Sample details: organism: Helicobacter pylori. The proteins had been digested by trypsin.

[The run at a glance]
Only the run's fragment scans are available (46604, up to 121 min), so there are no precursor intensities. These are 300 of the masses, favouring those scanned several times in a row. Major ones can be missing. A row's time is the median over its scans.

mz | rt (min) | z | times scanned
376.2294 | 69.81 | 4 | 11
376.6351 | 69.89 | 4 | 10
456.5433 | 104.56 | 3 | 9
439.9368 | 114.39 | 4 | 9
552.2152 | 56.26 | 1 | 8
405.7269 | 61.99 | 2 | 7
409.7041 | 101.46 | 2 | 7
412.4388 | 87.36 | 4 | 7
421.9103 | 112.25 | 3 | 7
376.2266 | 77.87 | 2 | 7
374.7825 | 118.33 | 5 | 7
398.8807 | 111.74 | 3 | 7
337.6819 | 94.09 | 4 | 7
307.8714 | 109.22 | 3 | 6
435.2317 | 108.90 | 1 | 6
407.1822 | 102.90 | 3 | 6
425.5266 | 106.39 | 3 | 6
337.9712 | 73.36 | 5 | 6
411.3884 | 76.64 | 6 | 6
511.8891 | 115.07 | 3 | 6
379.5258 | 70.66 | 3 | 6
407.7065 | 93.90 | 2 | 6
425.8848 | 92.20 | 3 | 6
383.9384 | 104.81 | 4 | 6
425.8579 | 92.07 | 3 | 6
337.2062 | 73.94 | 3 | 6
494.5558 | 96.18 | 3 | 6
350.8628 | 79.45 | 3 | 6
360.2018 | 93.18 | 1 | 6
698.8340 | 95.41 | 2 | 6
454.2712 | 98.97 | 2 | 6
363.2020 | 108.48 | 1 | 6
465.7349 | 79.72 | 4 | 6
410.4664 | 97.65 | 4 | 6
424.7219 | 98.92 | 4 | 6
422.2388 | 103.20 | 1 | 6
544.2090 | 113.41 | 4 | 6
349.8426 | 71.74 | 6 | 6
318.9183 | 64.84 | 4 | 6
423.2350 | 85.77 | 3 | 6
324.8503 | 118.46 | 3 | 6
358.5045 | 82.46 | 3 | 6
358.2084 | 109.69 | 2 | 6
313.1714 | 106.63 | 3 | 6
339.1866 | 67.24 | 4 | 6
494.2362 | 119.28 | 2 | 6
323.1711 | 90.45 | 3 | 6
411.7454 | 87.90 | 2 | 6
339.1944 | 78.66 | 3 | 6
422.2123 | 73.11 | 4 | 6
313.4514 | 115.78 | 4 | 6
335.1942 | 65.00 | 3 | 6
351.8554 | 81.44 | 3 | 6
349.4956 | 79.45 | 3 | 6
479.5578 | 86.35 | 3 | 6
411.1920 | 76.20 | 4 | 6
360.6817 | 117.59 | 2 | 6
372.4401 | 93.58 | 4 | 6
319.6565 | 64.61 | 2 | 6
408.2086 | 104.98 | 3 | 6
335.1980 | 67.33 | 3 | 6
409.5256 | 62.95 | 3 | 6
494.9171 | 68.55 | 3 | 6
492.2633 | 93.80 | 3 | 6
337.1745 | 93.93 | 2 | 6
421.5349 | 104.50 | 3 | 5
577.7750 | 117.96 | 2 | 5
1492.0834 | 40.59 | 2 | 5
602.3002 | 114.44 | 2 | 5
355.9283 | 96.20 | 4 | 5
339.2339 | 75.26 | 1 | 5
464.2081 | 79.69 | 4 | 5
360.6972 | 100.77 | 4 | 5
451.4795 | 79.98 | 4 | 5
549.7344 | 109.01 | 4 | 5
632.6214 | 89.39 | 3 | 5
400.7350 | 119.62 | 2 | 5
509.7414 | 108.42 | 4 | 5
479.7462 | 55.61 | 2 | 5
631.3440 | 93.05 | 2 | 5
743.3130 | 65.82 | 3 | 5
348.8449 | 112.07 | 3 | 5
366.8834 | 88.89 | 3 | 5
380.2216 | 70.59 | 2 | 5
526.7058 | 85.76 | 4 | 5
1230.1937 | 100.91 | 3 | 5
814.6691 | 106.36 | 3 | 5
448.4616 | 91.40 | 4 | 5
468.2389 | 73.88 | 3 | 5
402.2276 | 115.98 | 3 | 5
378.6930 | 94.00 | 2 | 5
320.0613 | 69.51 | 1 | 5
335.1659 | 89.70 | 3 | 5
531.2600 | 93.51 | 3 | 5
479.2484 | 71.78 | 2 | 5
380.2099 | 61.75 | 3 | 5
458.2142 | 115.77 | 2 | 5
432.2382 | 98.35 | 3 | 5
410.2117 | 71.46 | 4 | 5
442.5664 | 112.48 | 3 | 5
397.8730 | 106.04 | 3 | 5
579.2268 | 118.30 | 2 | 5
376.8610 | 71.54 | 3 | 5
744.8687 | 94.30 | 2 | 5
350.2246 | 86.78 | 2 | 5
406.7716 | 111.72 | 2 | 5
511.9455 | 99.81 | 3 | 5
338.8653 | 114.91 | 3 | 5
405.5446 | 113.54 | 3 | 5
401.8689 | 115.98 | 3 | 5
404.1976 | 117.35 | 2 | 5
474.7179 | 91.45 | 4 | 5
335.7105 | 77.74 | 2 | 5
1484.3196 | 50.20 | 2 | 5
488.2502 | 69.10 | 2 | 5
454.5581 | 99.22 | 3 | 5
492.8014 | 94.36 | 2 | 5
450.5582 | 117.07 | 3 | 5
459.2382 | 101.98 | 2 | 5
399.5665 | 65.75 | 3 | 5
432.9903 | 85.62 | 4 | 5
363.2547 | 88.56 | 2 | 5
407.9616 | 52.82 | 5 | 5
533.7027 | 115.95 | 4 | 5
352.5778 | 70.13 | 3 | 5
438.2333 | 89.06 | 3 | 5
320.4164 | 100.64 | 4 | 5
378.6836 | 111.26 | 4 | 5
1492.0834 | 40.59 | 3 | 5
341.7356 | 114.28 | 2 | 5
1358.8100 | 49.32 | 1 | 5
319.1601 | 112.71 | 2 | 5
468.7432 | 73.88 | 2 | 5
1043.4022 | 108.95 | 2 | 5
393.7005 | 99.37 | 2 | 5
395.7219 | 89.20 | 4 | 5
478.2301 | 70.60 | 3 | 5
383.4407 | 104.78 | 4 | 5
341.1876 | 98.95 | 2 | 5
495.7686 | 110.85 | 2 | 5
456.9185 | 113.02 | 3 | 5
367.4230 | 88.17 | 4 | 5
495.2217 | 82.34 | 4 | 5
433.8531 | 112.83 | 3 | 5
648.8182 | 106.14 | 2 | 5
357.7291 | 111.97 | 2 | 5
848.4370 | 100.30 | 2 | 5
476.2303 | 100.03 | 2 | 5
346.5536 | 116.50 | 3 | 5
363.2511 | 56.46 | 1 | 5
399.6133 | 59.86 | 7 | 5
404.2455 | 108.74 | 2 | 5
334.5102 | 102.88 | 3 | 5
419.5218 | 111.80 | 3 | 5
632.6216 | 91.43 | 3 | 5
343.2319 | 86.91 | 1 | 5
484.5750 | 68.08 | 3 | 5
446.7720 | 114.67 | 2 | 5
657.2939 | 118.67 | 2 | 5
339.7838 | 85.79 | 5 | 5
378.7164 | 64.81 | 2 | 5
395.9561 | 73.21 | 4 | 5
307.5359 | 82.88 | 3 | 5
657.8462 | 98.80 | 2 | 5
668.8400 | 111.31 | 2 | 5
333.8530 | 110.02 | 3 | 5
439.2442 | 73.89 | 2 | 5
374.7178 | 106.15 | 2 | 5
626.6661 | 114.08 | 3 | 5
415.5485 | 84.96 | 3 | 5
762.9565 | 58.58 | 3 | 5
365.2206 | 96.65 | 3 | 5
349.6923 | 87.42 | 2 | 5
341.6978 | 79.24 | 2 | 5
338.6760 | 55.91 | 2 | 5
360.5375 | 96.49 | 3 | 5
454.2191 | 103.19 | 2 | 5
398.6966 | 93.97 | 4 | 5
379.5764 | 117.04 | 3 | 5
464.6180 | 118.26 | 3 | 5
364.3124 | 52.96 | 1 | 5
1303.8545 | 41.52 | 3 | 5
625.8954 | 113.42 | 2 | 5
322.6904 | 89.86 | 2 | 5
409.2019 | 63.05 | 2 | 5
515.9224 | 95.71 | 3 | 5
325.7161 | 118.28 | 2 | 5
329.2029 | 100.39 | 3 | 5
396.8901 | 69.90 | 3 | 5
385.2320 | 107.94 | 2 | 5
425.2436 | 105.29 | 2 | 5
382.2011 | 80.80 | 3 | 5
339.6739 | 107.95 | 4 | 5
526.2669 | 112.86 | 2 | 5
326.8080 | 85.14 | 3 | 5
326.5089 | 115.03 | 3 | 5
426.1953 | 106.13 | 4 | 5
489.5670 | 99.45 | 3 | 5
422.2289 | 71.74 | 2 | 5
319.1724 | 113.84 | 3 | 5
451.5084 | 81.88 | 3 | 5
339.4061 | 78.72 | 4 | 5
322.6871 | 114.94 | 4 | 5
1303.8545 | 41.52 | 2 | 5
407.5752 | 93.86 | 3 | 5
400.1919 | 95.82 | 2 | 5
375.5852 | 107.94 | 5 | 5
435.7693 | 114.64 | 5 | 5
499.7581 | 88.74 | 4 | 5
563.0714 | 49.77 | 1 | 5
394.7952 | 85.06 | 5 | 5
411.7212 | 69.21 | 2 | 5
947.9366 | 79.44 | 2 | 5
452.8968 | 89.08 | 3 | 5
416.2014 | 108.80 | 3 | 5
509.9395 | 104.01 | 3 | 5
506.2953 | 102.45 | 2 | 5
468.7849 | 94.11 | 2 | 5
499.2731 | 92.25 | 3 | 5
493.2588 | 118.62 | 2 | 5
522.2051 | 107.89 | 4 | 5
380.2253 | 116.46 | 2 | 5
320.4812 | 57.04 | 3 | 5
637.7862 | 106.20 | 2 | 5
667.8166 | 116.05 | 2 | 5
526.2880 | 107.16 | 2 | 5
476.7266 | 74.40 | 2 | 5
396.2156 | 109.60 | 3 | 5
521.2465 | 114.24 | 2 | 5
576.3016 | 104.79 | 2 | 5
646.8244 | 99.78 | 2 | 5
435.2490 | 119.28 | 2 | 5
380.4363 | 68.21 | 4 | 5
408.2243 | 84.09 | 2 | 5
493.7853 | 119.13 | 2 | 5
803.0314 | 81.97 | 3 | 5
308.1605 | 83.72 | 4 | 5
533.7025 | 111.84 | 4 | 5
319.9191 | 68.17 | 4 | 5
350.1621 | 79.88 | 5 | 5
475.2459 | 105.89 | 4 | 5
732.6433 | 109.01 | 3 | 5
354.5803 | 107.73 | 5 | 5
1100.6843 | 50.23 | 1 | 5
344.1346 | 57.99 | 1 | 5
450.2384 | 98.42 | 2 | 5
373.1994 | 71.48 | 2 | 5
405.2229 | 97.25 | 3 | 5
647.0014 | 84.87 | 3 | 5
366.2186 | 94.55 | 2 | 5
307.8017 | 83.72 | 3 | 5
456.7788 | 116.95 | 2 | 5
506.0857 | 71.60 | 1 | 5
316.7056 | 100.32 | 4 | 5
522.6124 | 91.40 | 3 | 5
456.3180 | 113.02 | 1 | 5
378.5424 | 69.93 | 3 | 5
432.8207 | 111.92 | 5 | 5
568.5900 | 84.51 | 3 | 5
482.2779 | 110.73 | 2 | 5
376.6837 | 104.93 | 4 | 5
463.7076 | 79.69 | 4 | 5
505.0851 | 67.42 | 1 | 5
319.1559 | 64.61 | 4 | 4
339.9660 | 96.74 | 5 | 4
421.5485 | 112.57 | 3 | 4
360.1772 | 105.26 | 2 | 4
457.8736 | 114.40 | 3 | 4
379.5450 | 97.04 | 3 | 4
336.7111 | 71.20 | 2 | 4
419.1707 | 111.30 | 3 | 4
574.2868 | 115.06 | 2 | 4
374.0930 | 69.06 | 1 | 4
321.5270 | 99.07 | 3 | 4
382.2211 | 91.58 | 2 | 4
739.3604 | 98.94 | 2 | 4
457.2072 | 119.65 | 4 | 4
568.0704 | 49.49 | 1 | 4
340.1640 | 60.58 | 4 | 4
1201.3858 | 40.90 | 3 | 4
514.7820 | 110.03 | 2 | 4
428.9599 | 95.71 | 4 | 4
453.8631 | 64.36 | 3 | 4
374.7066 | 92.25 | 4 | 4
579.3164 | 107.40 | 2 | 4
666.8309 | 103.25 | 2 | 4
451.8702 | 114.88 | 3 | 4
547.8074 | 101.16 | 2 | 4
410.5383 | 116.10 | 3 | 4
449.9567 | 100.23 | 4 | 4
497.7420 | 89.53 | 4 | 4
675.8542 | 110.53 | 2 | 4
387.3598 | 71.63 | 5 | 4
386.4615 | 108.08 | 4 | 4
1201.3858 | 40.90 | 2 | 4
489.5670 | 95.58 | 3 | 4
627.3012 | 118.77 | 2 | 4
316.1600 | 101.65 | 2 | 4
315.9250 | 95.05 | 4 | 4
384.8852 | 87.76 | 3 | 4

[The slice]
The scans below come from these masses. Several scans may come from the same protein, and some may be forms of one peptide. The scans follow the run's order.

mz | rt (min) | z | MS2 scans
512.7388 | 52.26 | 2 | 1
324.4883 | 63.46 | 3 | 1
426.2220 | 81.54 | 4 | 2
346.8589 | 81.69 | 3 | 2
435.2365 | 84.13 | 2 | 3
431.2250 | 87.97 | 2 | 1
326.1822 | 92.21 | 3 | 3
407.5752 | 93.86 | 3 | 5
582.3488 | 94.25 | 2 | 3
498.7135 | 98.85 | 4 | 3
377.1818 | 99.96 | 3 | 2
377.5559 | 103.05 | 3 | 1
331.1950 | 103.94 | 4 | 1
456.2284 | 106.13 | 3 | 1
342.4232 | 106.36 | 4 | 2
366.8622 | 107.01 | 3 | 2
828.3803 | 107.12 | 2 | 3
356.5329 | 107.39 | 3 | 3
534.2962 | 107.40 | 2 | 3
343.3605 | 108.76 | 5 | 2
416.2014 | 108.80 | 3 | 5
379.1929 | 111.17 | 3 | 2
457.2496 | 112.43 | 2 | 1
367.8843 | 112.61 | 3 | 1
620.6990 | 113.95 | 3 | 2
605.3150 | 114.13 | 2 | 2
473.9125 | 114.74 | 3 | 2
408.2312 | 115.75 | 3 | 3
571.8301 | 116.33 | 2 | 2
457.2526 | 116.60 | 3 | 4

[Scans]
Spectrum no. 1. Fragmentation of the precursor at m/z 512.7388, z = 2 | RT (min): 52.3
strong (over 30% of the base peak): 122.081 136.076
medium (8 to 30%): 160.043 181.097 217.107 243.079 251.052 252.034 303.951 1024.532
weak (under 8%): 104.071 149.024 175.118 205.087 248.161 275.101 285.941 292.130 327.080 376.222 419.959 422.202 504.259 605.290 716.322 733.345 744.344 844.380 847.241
Assignment: YQQNDQTK
ID confidence: more likely than not
Annotated peaks: 248.161: y2 | 376.222: y3 | 605.290: y5 | 733.345: y6 | 292.130: b2 | 716.322: y6-NH3 | 844.380: y7-NH3 | 422.202: y7-H2O++ | 275.101: b2-NH3 | 136.076: Imm-Y

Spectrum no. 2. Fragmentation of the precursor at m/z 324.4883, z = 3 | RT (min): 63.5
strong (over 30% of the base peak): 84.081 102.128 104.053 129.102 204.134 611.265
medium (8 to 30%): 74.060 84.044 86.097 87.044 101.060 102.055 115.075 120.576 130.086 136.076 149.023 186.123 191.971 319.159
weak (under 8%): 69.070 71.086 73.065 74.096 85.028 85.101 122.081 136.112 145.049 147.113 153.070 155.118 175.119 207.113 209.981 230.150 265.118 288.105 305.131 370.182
Assignment: MTKYEDGK
ID confidence: almost certain
Annotated peaks: 147.113: y1 | 74.060: y1++ | 204.134: y2 | 319.159: y3 | 611.265: y5 | 370.182: y6++ | 129.102: y1-H2O | 130.086: y1-NH3 | 186.123: y2-H2O | 84.044: Imm-E-H2O | 84.081: Imm-K-NH3 | 102.055: Imm-E | 104.053: Imm-M | 136.076: Imm-Y

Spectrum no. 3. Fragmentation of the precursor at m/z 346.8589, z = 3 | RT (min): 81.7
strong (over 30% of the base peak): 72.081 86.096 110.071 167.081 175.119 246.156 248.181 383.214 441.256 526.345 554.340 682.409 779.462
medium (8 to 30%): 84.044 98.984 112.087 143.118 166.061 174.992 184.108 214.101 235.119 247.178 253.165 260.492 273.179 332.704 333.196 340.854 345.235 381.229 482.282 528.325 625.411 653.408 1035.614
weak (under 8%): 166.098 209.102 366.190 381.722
Assignment: QMPHTLRR
ID confidence: almost certain
Annotated peaks: 175.119: y1 | 273.179: y4++ | 682.409: y5 | 779.462: y6 | 260.492: y6+++ | 528.325: y4-NH3 | 332.704: y5-H2O++ | 333.196: y5-NH3++ | 381.229: y6-H2O++ | 381.722: y6-NH3++ | 340.854: p-H2O+++ | 84.044: Imm-Q-NH3 | 86.096: Imm-L/I | 110.071: Imm-H | 112.087: Imm-R-NH3

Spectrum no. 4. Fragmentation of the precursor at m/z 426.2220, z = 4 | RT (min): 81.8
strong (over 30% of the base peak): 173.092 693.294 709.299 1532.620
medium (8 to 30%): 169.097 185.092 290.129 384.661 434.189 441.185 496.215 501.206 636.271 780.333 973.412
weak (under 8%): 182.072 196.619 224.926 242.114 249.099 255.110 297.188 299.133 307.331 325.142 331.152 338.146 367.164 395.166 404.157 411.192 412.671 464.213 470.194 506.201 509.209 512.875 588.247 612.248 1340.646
Assignment: unassigned

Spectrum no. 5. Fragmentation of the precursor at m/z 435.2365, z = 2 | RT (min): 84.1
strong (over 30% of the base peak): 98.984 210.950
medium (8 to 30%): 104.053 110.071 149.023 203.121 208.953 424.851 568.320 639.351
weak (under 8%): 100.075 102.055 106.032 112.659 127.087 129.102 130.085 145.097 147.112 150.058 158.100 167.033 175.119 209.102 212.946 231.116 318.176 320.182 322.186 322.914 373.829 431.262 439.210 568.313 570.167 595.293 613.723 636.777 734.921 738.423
Assignment: MVAHLNGK
ID confidence: almost certain
Annotated peaks: 147.112: y1 | 318.176: y3 | 431.262: y4 | 568.320: y5 | 639.351: y6 | 320.182: y6++ | 738.423: y7 | 231.116: b2 | 439.210: b4 | 129.102: y1-H2O | 130.085: y1-NH3 | 203.121: a2 | 322.186: internal AHL | 104.053: Imm-M | 110.071: Imm-H

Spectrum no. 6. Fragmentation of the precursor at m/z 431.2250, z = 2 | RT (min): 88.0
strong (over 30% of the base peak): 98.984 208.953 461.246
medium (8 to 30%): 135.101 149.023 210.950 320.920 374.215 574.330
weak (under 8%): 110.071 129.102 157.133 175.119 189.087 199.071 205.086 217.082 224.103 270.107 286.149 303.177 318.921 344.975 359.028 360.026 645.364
Assignment: ESALSAGAR
ID confidence: almost certain
Annotated peaks: 175.119: y1 | 303.177: y3 | 374.215: y4 | 461.246: y5 | 574.330: y6 | 645.364: y7 | 217.082: b2 | 286.149: y3-NH3 | 199.071: b2-H2O | 270.107: b3-H2O | 189.087: a2

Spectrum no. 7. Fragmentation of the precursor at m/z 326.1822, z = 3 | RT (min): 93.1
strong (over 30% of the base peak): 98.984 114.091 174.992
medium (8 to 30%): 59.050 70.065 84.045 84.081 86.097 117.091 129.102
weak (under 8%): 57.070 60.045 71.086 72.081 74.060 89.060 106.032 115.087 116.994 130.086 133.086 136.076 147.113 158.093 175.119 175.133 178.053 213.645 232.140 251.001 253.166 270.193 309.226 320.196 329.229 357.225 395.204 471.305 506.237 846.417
Assignment: LRSPQYGR
ID confidence: almost certain
Annotated peaks: 175.119: y1 | 232.140: y2 | 395.204: y3 | 270.193: b2 | 357.225: b3 | 158.093: y1-NH3 | 506.237: y4-NH3 | 846.417: y7-NH3 | 253.166: b2-NH3 | 329.229: a3 | 60.045: Imm-S | 70.065: Imm-P | 84.045: Imm-Q-NH3 | 86.097: Imm-L/I | 136.076: Imm-Y

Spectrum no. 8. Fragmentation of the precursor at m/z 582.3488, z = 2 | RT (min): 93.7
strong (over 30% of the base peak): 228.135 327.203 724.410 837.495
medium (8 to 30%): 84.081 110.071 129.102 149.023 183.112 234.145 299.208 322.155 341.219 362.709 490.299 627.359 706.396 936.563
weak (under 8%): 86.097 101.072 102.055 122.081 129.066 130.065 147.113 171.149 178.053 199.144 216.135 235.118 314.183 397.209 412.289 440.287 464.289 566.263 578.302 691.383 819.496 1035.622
Assignment: GAVVLPHGTGKK
ID confidence: almost certain
Annotated peaks: 147.113: y1 | 490.299: y5 | 627.359: y6 | 314.183: y6++ | 724.410: y7 | 362.709: y7++ | 837.495: y8 | 936.563: y9 | 129.066: b2 | 228.135: b3 | 327.203: b4 | 440.287: b5 | 129.102: y1-H2O | 706.396: y7-H2O | 101.072: a2 | 299.208: a4 | 412.289: a5 | 171.149: internal VV-CO | 199.144: internal VV | 235.118: internal PH | 578.302: internal PHGTGK | 84.081: Imm-K-NH3 | 86.097: Imm-L/I | 110.071: Imm-H

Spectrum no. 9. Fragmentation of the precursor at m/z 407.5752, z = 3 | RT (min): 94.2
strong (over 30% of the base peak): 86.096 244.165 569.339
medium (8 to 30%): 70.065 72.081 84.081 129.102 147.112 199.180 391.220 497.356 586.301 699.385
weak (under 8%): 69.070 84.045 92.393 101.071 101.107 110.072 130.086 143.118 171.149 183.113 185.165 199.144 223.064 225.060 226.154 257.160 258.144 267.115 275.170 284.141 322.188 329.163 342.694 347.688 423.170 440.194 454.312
Assignment: GAVVLPH(+57.02)GTGKK
ID confidence: less likely
Other possibilities: GAVVLPHGTGK(+57.02)K (less likely)
The site of the modification is ambiguous.
Annotated peaks (best match): 147.112: y1 | 342.694: y6++ | 391.220: y7++ | 129.102: y1-H2O | 130.086: y1-NH3 | 101.071: a2 | 171.149: internal VV-CO | 199.144: internal VV | 70.065: Imm-P | 72.081: Imm-V | 84.081: Imm-K-NH3 | 86.096: Imm-L/I | 101.107: Imm-K | 110.072: Imm-H

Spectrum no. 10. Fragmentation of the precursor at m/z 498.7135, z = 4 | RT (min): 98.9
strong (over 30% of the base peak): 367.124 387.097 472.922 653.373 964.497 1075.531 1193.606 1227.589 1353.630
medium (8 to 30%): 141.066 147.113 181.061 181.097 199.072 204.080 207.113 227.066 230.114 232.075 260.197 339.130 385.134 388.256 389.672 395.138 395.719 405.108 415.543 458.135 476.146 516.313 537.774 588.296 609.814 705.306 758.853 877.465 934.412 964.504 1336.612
Assignment: EDC(+57.02)AYC(+57.02)TQSSHHQGAIK
ID confidence: almost certain
Annotated peaks: 147.113: y1 | 260.197: y2 | 388.256: y4 | 516.313: y5 | 653.373: y6 | 395.719: y7++ | 877.465: y8 | 964.497: y9 | 1193.606: y11 | 1353.630: y12 | 758.853: y13++ | 405.108: b3 | 476.146: b4 | 1075.531: y10-NH3 | 537.774: y10-H2O++ | 588.296: y11-H2O++ | 1336.612: y12-NH3 | 227.066: b2-H2O | 387.097: b3-H2O | 458.135: b4-H2O | 204.080: internal C(+57.02)A-CO | 230.114: internal TQ | 232.075: internal C(+57.02)A | 395.138: internal C(+57.02)AY

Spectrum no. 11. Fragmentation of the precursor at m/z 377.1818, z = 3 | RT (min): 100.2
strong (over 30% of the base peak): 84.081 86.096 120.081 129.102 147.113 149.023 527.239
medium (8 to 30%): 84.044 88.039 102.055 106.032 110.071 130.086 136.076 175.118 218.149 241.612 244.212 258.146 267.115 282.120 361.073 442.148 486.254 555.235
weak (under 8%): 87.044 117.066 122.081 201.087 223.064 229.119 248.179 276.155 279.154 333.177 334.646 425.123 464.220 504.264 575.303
Assignment: (+57.02)-SHC(+57.02)IAEVEK
ID confidence: about even
Other possibilities: SH(+57.02)C(+57.02)IAEVEK (less likely)
The site of the modification is ambiguous.
Annotated peaks (best match): 147.113: y1 | 276.155: y2 | 504.264: y4 | 575.303: y5 | 282.120: b2 | 442.148: b3 | 555.235: b4 | 129.102: y1-H2O | 130.086: y1-NH3 | 258.146: y2-H2O | 486.254: y4-H2O | 117.066: a1 | 527.239: a4 | 84.044: Imm-E-H2O | 84.081: Imm-K-NH3 | 86.096: Imm-L/I | 102.055: Imm-E | 110.071: Imm-H

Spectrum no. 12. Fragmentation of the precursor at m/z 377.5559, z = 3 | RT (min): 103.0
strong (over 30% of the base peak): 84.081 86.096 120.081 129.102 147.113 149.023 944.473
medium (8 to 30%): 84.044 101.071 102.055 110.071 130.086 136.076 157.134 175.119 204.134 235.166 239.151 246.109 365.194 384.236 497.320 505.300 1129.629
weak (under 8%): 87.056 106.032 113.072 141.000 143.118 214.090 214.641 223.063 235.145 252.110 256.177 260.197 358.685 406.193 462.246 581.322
Assignment: VRQIESSAIK
ID confidence: almost certain
Annotated peaks: 147.113: y1 | 260.197: y2 | 505.300: y5 | 256.177: b2 | 384.236: b3 | 497.320: b4 | 129.102: y1-H2O | 130.086: y1-NH3 | 239.151: b2-NH3 | 120.081: b2-NH3++ | 246.109: internal SSA | 84.044: Imm-E-H2O | 84.081: Imm-K-NH3 | 86.096: Imm-L/I | 101.071: Imm-Q | 102.055: Imm-E

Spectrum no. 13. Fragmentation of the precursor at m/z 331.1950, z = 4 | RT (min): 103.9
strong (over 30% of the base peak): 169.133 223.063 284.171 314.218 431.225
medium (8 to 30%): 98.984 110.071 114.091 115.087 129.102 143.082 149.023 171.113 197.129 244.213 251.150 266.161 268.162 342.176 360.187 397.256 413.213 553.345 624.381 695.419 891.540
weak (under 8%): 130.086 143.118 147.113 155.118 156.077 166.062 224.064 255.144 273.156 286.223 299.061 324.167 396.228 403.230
Assignment: KGSSAPVAAGVIHK
ID confidence: almost certain
Annotated peaks: 147.113: y1 | 284.171: y2 | 397.256: y3 | 553.345: y5 | 624.381: y6 | 695.419: y7 | 891.540: y9 | 273.156: b3 | 360.187: b4 | 431.225: b5 | 129.102: y1-H2O | 130.086: y1-NH3 | 266.161: y2-H2O | 255.144: b3-H2O | 342.176: b4-H2O | 413.213: b5-H2O | 403.230: a5 | 115.087: internal AA-CO | 143.082: internal AA | 143.118: internal VA-CO | 169.133: internal PV-CO | 171.113: internal VA | 197.129: internal PV | 251.150: internal IH | 110.071: Imm-H

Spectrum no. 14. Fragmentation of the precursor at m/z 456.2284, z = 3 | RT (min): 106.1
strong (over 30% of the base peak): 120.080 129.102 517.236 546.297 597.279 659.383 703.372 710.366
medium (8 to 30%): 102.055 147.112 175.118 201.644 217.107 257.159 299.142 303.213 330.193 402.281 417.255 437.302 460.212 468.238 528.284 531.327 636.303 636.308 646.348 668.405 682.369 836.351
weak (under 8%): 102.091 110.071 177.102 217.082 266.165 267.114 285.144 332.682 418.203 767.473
Assignment: SRSEGFGDEVKR
ID confidence: almost certain
Annotated peaks: 175.118: y1 | 303.213: y2 | 402.281: y3 | 201.644: y3++ | 531.327: y4 | 266.165: y4++ | 646.348: y5 | 703.372: y6 | 460.212: b4 | 517.236: b5 | 836.351: b8 | 257.159: y4-H2O++ | 217.082: internal SE | 102.055: Imm-E | 120.080: Imm-F

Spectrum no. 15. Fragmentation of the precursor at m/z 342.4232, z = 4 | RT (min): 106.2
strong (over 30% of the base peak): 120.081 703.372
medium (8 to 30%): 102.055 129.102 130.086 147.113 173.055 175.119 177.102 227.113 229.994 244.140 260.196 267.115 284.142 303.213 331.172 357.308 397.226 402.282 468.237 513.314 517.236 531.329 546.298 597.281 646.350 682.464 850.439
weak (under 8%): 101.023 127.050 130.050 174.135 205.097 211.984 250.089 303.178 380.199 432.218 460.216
The same neutral mass as scan 14, at another charge and at about the same time. Recurring here: that scan's b4, b5, y1, y2, y3, y4, y5 and y6.
Assignment: SRSEGFGDEVKR
ID confidence: almost certain
Annotated peaks: 175.119: y1 | 303.213: y2 | 402.282: y3 | 531.329: y4 | 646.350: y5 | 703.372: y6 | 850.439: y7 | 244.140: b2 | 331.172: b3 | 460.216: b4 | 517.236: b5 | 513.314: y4-H2O | 227.113: b2-NH3 | 303.178: a3 | 432.218: a4 | 173.055: internal GD | 177.102: internal GF-CO | 205.097: internal GF | 102.055: Imm-E | 120.081: Imm-F

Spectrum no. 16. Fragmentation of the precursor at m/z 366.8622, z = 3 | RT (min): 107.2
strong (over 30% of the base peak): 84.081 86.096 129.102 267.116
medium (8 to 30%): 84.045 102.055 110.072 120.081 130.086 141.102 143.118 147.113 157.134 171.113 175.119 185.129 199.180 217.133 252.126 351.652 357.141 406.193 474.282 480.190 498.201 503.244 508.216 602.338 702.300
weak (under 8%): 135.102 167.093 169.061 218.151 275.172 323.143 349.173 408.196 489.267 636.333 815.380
Assignment: VALIGHSGC(+57.02)GK
ID confidence: almost certain
Annotated peaks: 147.113: y1 | 508.216: y5 | 323.143: y6++ | 702.300: y7 | 351.652: y7++ | 815.380: y8 | 408.196: y8++ | 171.113: b2 | 129.102: y1-H2O | 130.086: y1-NH3 | 143.118: a2 | 84.081: Imm-K-NH3 | 86.096: Imm-L/I | 110.072: Imm-H

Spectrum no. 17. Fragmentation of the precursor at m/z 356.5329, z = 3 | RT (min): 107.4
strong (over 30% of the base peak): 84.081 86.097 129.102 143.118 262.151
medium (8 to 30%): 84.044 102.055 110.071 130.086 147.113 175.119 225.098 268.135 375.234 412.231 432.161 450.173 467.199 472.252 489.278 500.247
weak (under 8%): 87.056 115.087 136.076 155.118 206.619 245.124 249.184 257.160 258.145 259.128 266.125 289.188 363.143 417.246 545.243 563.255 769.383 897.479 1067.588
Assignment: GLKDELHQK
ID confidence: almost certain
Annotated peaks: 147.113: y1 | 412.231: y3 | 206.619: y3++ | 769.383: y6 | 897.479: y7 | 129.102: y1-H2O | 130.086: y1-NH3 | 257.160: y2-H2O | 258.145: y2-NH3 | 143.118: a2 | 1067.588: p | 84.044: Imm-E-H2O | 84.081: Imm-K-NH3 | 86.097: Imm-L/I | 102.055: Imm-E | 110.071: Imm-H

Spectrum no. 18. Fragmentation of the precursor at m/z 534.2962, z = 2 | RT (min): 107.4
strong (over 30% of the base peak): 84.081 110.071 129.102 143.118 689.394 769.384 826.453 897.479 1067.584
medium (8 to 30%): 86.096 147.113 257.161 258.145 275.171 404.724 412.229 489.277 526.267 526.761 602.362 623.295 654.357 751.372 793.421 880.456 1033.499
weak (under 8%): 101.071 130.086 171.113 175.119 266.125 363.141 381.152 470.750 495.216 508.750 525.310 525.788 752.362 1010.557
The same neutral mass as scan 17, at another charge and at about the same time. The peaks in common include scan 17's y1, y3, y6 and y7.
Assignment: GLKDELHQK
ID confidence: almost certain
Annotated peaks: 147.113: y1 | 275.171: y2 | 412.229: y3 | 525.310: y4 | 654.357: y5 | 769.384: y6 | 897.479: y7 | 1010.557: y8 | 171.113: b2 | 793.421: b7 | 129.102: y1-H2O | 130.086: y1-NH3 | 257.161: y2-H2O | 258.145: y2-NH3 | 751.372: y6-H2O | 752.362: y6-NH3 | 880.456: y7-NH3 | 143.118: a2 | 1067.584: p | 266.125: internal HQ | 495.216: internal DELH | 84.081: Imm-K-NH3 | 86.096: Imm-L/I | 101.071: Imm-Q | 110.071: Imm-H
Probable second peptide in the scan: ENHSINISR, charge 2, m/z 535.27; its peaks: 175.119: y1 | 381.152: b3 | 489.277: y4 | 602.362: y5 | 689.394: y6 | 826.453: y7

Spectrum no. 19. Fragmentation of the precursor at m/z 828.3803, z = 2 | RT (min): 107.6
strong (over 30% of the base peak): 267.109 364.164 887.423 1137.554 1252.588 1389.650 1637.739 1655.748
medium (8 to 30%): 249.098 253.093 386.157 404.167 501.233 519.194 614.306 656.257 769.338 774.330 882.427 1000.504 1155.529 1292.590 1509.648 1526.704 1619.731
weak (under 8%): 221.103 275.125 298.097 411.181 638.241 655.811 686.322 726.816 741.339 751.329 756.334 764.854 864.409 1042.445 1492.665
Assignment: EHHDHIIC(+57.02)LHC(+57.02)GK
ID confidence: almost certain
Annotated peaks: 364.164: y3 | 614.306: y5 | 774.330: y6 | 887.423: y7 | 1000.504: y8 | 1137.554: y9 | 1252.588: y10 | 1389.650: y11 | 1526.704: y12 | 267.109: b2 | 404.167: b3 | 519.194: b4 | 656.257: b5 | 769.338: b6 | 882.427: b7 | 1042.445: b8 | 1155.529: b9 | 1292.590: b10 | 726.816: b11++ | 1509.648: b12 | 686.322: y11-H2O++ | 249.098: b2-H2O | 386.157: b3-H2O | 638.241: b5-H2O | 751.329: b6-H2O | 864.409: b7-H2O | 741.339: a6 | 1655.748: p | 253.093: internal HD | 275.125: internal HH | 298.097: internal HC(+57.02) | 411.181: internal C(+57.02)LH

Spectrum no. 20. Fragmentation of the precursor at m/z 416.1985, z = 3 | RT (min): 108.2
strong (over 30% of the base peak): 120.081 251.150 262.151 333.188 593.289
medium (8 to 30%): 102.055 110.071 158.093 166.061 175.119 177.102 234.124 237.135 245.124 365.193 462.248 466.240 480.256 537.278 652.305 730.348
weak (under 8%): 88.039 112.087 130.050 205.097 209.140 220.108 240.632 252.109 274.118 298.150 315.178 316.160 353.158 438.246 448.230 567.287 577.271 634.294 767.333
Assignment: IHNTEDGFASR
ID confidence: almost certain
Annotated peaks: 175.119: y1 | 262.151: y2 | 333.188: y3 | 480.256: y4 | 240.632: y4++ | 537.278: y5 | 652.305: y6 | 251.150: b2 | 365.193: b3 | 466.240: b4 | 767.333: b7 | 158.093: y1-NH3 | 245.124: y2-NH3 | 315.178: y3-H2O | 316.160: y3-NH3 | 462.248: y4-H2O | 634.294: y6-H2O | 448.230: b4-H2O | 577.271: b5-H2O | 438.246: a4 | 177.102: internal GF-CO | 205.097: internal GF | 252.109: internal HN | 353.158: internal HNT | 88.039: Imm-D | 102.055: Imm-E | 110.071: Imm-H | 112.087: Imm-R-NH3 | 120.081: Imm-F

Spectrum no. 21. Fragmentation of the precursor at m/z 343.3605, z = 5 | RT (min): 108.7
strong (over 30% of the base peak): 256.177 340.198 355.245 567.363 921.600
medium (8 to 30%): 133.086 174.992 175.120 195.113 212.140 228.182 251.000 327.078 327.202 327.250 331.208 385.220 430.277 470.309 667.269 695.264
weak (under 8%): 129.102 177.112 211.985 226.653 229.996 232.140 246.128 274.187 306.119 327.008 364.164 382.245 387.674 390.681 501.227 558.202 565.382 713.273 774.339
Assignment: EH(+57.02)HDHIIC(+57.02)LHC(+57.02)GK
ID confidence: less likely
Other possibilities: (+57.02)-EHHDHIIC(+57.02)LHC(+57.02)GK (less likely)
The site of the modification is ambiguous.
Annotated peaks (best match): 364.164: y3 | 501.227: y4 | 774.339: y6 | 387.674: y6++ | 713.273: b5 | 129.102: y1-H2O | 306.119: b2-H2O | 558.202: b4-H2O | 695.264: b5-H2O

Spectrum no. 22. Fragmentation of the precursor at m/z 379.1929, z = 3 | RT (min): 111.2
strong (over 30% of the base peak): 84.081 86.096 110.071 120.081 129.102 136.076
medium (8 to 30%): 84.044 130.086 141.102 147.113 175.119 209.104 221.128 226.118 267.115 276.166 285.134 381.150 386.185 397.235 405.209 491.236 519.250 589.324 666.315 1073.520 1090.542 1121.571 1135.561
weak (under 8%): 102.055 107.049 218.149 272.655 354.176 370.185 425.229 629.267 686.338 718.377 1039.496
Assignment: HFK(+57.02)FNETR
ID confidence: highly likely
Annotated peaks: 175.119: y1 | 276.166: y2 | 405.209: y3 | 519.250: y4 | 666.315: y5 | 285.134: b2 | 1135.561: p | 84.044: Imm-E-H2O | 102.055: Imm-E | 110.071: Imm-H | 120.081: Imm-F

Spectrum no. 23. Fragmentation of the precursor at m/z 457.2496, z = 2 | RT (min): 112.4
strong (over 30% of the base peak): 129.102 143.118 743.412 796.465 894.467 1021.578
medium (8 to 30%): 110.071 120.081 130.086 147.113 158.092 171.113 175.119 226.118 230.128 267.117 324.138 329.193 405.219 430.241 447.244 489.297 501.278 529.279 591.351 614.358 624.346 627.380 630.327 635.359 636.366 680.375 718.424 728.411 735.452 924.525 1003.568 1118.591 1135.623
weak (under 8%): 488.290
Assignment: NAHSLMIK
ID confidence: highly likely
Annotated peaks: 147.113: y1 | 591.351: y5 | 728.411: y6 | 129.102: y1-H2O | 130.086: y1-NH3 | 158.092: a2 | 110.071: Imm-H

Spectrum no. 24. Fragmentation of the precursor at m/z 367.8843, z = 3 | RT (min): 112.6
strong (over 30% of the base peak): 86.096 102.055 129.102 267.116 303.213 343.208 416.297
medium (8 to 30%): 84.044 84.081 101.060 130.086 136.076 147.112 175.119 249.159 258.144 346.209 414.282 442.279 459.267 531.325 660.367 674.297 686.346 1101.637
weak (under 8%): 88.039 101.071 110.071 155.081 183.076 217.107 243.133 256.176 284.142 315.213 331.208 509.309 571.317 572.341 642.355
Assignment: RVSVEDIKR
ID confidence: almost certain
Annotated peaks: 175.119: y1 | 303.213: y2 | 416.297: y3 | 531.325: y4 | 660.367: y5 | 256.176: b2 | 343.208: b3 | 442.279: b4 | 571.317: b5 | 686.346: b6 | 642.355: y5-H2O | 315.213: a3 | 414.282: a4 | 1101.637: p | 84.044: Imm-E-H2O | 84.081: Imm-K-NH3 | 86.096: Imm-L/I | 88.039: Imm-D | 102.055: Imm-E

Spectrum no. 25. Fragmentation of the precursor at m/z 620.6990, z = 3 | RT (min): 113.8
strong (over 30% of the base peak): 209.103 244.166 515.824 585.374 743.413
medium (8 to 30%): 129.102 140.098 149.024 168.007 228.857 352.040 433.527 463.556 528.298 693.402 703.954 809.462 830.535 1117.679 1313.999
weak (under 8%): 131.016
Assignment: KRNESKPTILLAHQPK
ID confidence: highly likely
Annotated peaks: 244.166: y2 | 693.402: y6 | 1117.679: y10 | 528.298: b4 | 743.413: b6 | 129.102: y1-H2O

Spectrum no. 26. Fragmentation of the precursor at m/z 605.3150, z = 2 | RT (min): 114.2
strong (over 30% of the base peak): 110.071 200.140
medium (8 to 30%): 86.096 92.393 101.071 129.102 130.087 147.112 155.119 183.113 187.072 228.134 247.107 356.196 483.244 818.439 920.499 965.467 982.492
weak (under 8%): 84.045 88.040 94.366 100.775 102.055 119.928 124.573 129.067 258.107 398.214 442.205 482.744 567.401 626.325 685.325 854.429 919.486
Assignment: NIQEVEVGH(+57.02)K
ID confidence: more likely than not
Annotated peaks: 147.112: y1 | 398.214: y3 | 626.325: y5 | 854.429: y7 | 982.492: y8 | 228.134: b2 | 356.196: b3 | 129.102: y1-H2O | 130.087: y1-NH3 | 965.467: y8-NH3 | 482.744: y8-H2O++ | 483.244: y8-NH3++ | 200.140: a2 | 258.107: internal QE | 84.045: Imm-E-H2O | 86.096: Imm-L/I | 101.071: Imm-Q | 102.055: Imm-E | 110.071: Imm-H

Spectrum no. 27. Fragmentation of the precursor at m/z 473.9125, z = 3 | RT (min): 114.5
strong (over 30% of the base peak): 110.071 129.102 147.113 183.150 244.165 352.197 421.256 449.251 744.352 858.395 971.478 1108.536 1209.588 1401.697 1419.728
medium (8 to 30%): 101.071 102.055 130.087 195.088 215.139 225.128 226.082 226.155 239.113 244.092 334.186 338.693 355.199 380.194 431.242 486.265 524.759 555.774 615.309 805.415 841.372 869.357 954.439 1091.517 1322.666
Assignment: PLTHLNEENQPK
ID confidence: almost certain
Annotated peaks: 147.113: y1 | 244.165: y2 | 486.265: y4 | 615.309: y5 | 744.352: y6 | 858.395: y7 | 971.478: y8 | 1108.536: y9 | 1209.588: y10 | 1322.666: y11 | 449.251: b4 | 225.128: b4++ | 338.693: b6++ | 805.415: b7 | 524.759: b9++ | 129.102: y1-H2O | 130.087: y1-NH3 | 226.155: y2-H2O | 355.199: y3-NH3 | 841.372: y7-NH3 | 1091.517: y9-NH3 | 431.242: b4-H2O | 183.150: a2 | 421.256: a4 | 1419.728: p | 215.139: internal LT | 226.082: internal NE-H2O | 239.113: internal TH | 244.092: internal NE | 334.186: internal LTH-H2O | 352.197: internal LTH | 101.071: Imm-Q | 102.055: Imm-E | 110.071: Imm-H

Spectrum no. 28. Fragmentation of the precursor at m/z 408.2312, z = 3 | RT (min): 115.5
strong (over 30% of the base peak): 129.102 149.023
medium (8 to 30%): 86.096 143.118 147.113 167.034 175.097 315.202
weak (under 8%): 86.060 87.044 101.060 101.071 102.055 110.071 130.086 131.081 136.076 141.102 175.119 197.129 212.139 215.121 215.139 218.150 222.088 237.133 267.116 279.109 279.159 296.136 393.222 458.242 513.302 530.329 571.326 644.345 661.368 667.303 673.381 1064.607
Assignment: (+57.02)-THLEELKPAK
ID confidence: about even
Other possibilities: TH(+57.02)LEELKPAK (less likely)
The site of the modification is ambiguous.
Annotated peaks (best match): 147.113: y1 | 218.150: y2 | 315.202: y3 | 1064.607: y9 | 296.136: b2 | 667.303: b5 | 129.102: y1-H2O | 130.086: y1-NH3 | 131.081: a1 | 86.096: Imm-L/I | 102.055: Imm-E | 110.071: Imm-H

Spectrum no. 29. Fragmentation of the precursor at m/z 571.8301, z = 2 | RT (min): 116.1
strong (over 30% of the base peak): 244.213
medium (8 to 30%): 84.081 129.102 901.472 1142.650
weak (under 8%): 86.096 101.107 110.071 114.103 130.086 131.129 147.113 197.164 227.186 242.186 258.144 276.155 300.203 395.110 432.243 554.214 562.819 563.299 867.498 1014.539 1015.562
Assignment: KIGANNIGVEK
ID confidence: almost certain
Annotated peaks: 147.113: y1 | 276.155: y2 | 432.243: y4 | 901.472: y9 | 242.186: b2 | 867.498: b9 | 129.102: y1-H2O | 130.086: y1-NH3 | 258.144: y2-H2O | 101.107: a1 | 562.819: p-H2O++ | 1142.650: p | 84.081: Imm-K-NH3 | 86.096: Imm-L/I

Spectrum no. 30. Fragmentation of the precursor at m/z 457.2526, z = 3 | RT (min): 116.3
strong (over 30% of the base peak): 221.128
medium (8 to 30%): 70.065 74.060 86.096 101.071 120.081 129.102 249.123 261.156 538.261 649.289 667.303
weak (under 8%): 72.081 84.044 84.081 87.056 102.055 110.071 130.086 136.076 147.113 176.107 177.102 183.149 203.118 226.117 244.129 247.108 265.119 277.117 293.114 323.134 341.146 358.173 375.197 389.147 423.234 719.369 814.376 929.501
Assignment: QAGLAPLNSK(+57.02)GEK
ID confidence: less likely
Other possibilities: QAGLAPLNSKGE(+57.02)K (less likely)
The site of the modification is ambiguous.
Annotated peaks (best match): 147.113: y1 | 74.060: y1++ | 719.369: y6 | 929.501: y8 | 129.102: y1-H2O | 130.086: y1-NH3 | 423.234: b5-H2O | 101.071: a1 | 70.065: Imm-P | 84.044: Imm-E-H2O | 84.081: Imm-K-NH3 | 86.096: Imm-L/I | 87.056: Imm-N | 102.055: Imm-E

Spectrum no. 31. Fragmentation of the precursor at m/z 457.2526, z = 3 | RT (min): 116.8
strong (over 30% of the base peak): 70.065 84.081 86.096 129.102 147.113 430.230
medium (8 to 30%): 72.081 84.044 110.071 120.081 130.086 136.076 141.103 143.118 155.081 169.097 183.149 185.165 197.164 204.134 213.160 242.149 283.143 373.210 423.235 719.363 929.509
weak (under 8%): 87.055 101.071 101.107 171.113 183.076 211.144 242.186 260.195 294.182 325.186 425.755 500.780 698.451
Assignment: QAGLAPLNSK(+57.02)GEK
ID confidence: less likely
Other possibilities: QAGLAPLNSKGE(+57.02)K (less likely)
The site of the modification is ambiguous.
Annotated peaks (best match): 147.113: y1 | 719.363: y6 | 929.509: y8 | 500.780: y9++ | 129.102: y1-H2O | 130.086: y1-NH3 | 183.076: b2-NH3 | 423.235: b5-H2O | 101.071: a1 | 242.149: internal AGL | 325.186: internal PLN | 70.065: Imm-P | 84.044: Imm-E-H2O | 84.081: Imm-K-NH3 | 86.096: Imm-L/I | 87.055: Imm-N | 101.107: Imm-K

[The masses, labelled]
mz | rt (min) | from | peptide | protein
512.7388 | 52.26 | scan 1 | YQQNDQTK (uncertain) | -
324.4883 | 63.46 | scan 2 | MTKYEDGK | Polyisoprenoid-binding protein (A0A0J8GYW4)
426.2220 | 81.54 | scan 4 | unknown | -
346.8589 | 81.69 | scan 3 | QMPHTLRR | glnA
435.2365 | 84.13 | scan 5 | MVAHLNGK | glnA
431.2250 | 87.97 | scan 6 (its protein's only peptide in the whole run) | ESALSAGAR | mreB (rests on one peptide)
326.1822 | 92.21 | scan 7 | LRSPQYGR | rpoD
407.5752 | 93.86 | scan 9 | GAVVLPH(+57.02)GTGKK (only a guess) | rplA, if the peptide is right
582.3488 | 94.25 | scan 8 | GAVVLPHGTGKK | rplA
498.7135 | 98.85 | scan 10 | EDC(+57.02)AYC(+57.02)TQSSHHQGAIK | bioB
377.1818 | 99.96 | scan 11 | (+57.02)-SHC(+57.02)IAEVEK (only a guess) | ALB of Bos taurus, a contaminant, if the peptide is right
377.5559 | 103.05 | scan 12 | VRQIESSAIK | rpoD
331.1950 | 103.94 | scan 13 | KGSSAPVAAGVIHK | ychF
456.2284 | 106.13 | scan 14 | SRSEGFGDEVKR | gatA
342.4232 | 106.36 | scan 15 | SRSEGFGDEVKR | gatA
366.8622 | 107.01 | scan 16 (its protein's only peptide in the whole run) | VALIGHSGC(+57.02)GK | Multidrug transporter (A0A083YGM0) (rests on one peptide)
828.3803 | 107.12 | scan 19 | EHHDHIIC(+57.02)LHC(+57.02)GK | fur
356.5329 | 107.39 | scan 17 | GLKDELHQK | gltA
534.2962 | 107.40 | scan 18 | GLKDELHQK | gltA
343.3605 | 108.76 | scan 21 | EH(+57.02)HDHIIC(+57.02)LHC(+57.02)GK (only a guess) | fur, if the peptide is right
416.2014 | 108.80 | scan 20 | IHNTEDGFASR | ureH
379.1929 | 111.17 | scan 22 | HFK(+57.02)FNETR | Polyisoprenoid-binding protein (A0A0J8GYW4)
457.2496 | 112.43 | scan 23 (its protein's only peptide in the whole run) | NAHSLMIK | hofF (rests on one peptide)
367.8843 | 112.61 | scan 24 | RVSVEDIKR | hefC
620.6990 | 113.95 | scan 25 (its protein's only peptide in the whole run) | KRNESKPTILLAHQPK | Metallophosphoesterase (A0A7K1NYU0) (rests on one peptide)
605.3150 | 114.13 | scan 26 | NIQEVEVGH(+57.02)K (uncertain) | a variant or close relative of pgk, if the peptide is right
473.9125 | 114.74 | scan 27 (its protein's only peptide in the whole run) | PLTHLNEENQPK | moaC (rests on one peptide)
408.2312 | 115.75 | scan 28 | (+57.02)-THLEELKPAK (site uncertain) | ychF
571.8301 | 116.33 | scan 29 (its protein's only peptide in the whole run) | KIGANNIGVEK | rplS (rests on one peptide)
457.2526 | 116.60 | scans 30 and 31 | QAGLAPLNSK(+57.02)GEK (only a guess) | hopQ, if the peptide is right

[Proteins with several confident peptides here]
- Scans 2 and 22: 2 peptides of Polyisoprenoid-binding protein (HK440_07125, A0A0J8GYW4). These scans cover residues 35-42 and 102-109 of its 182 residues.
- Scans 3 and 5: 2 peptides of Glutamine synthetase (glnA, P94845). These scans cover residues 254-261 and 421-428 of its 481 residues.
- Scans 7 and 12: 2 peptides of RNA polymerase sigma factor RpoD (rpoD, P55993). These scans cover residues 645-654 and 656-663 of its 671 residues.
- Scans 13 and 28: 2 peptides of Ribosome-binding ATPase YchF (ychF, A0A1Q9J8R5). These scans cover residues 170-179 and 300-313 of its 366 residues.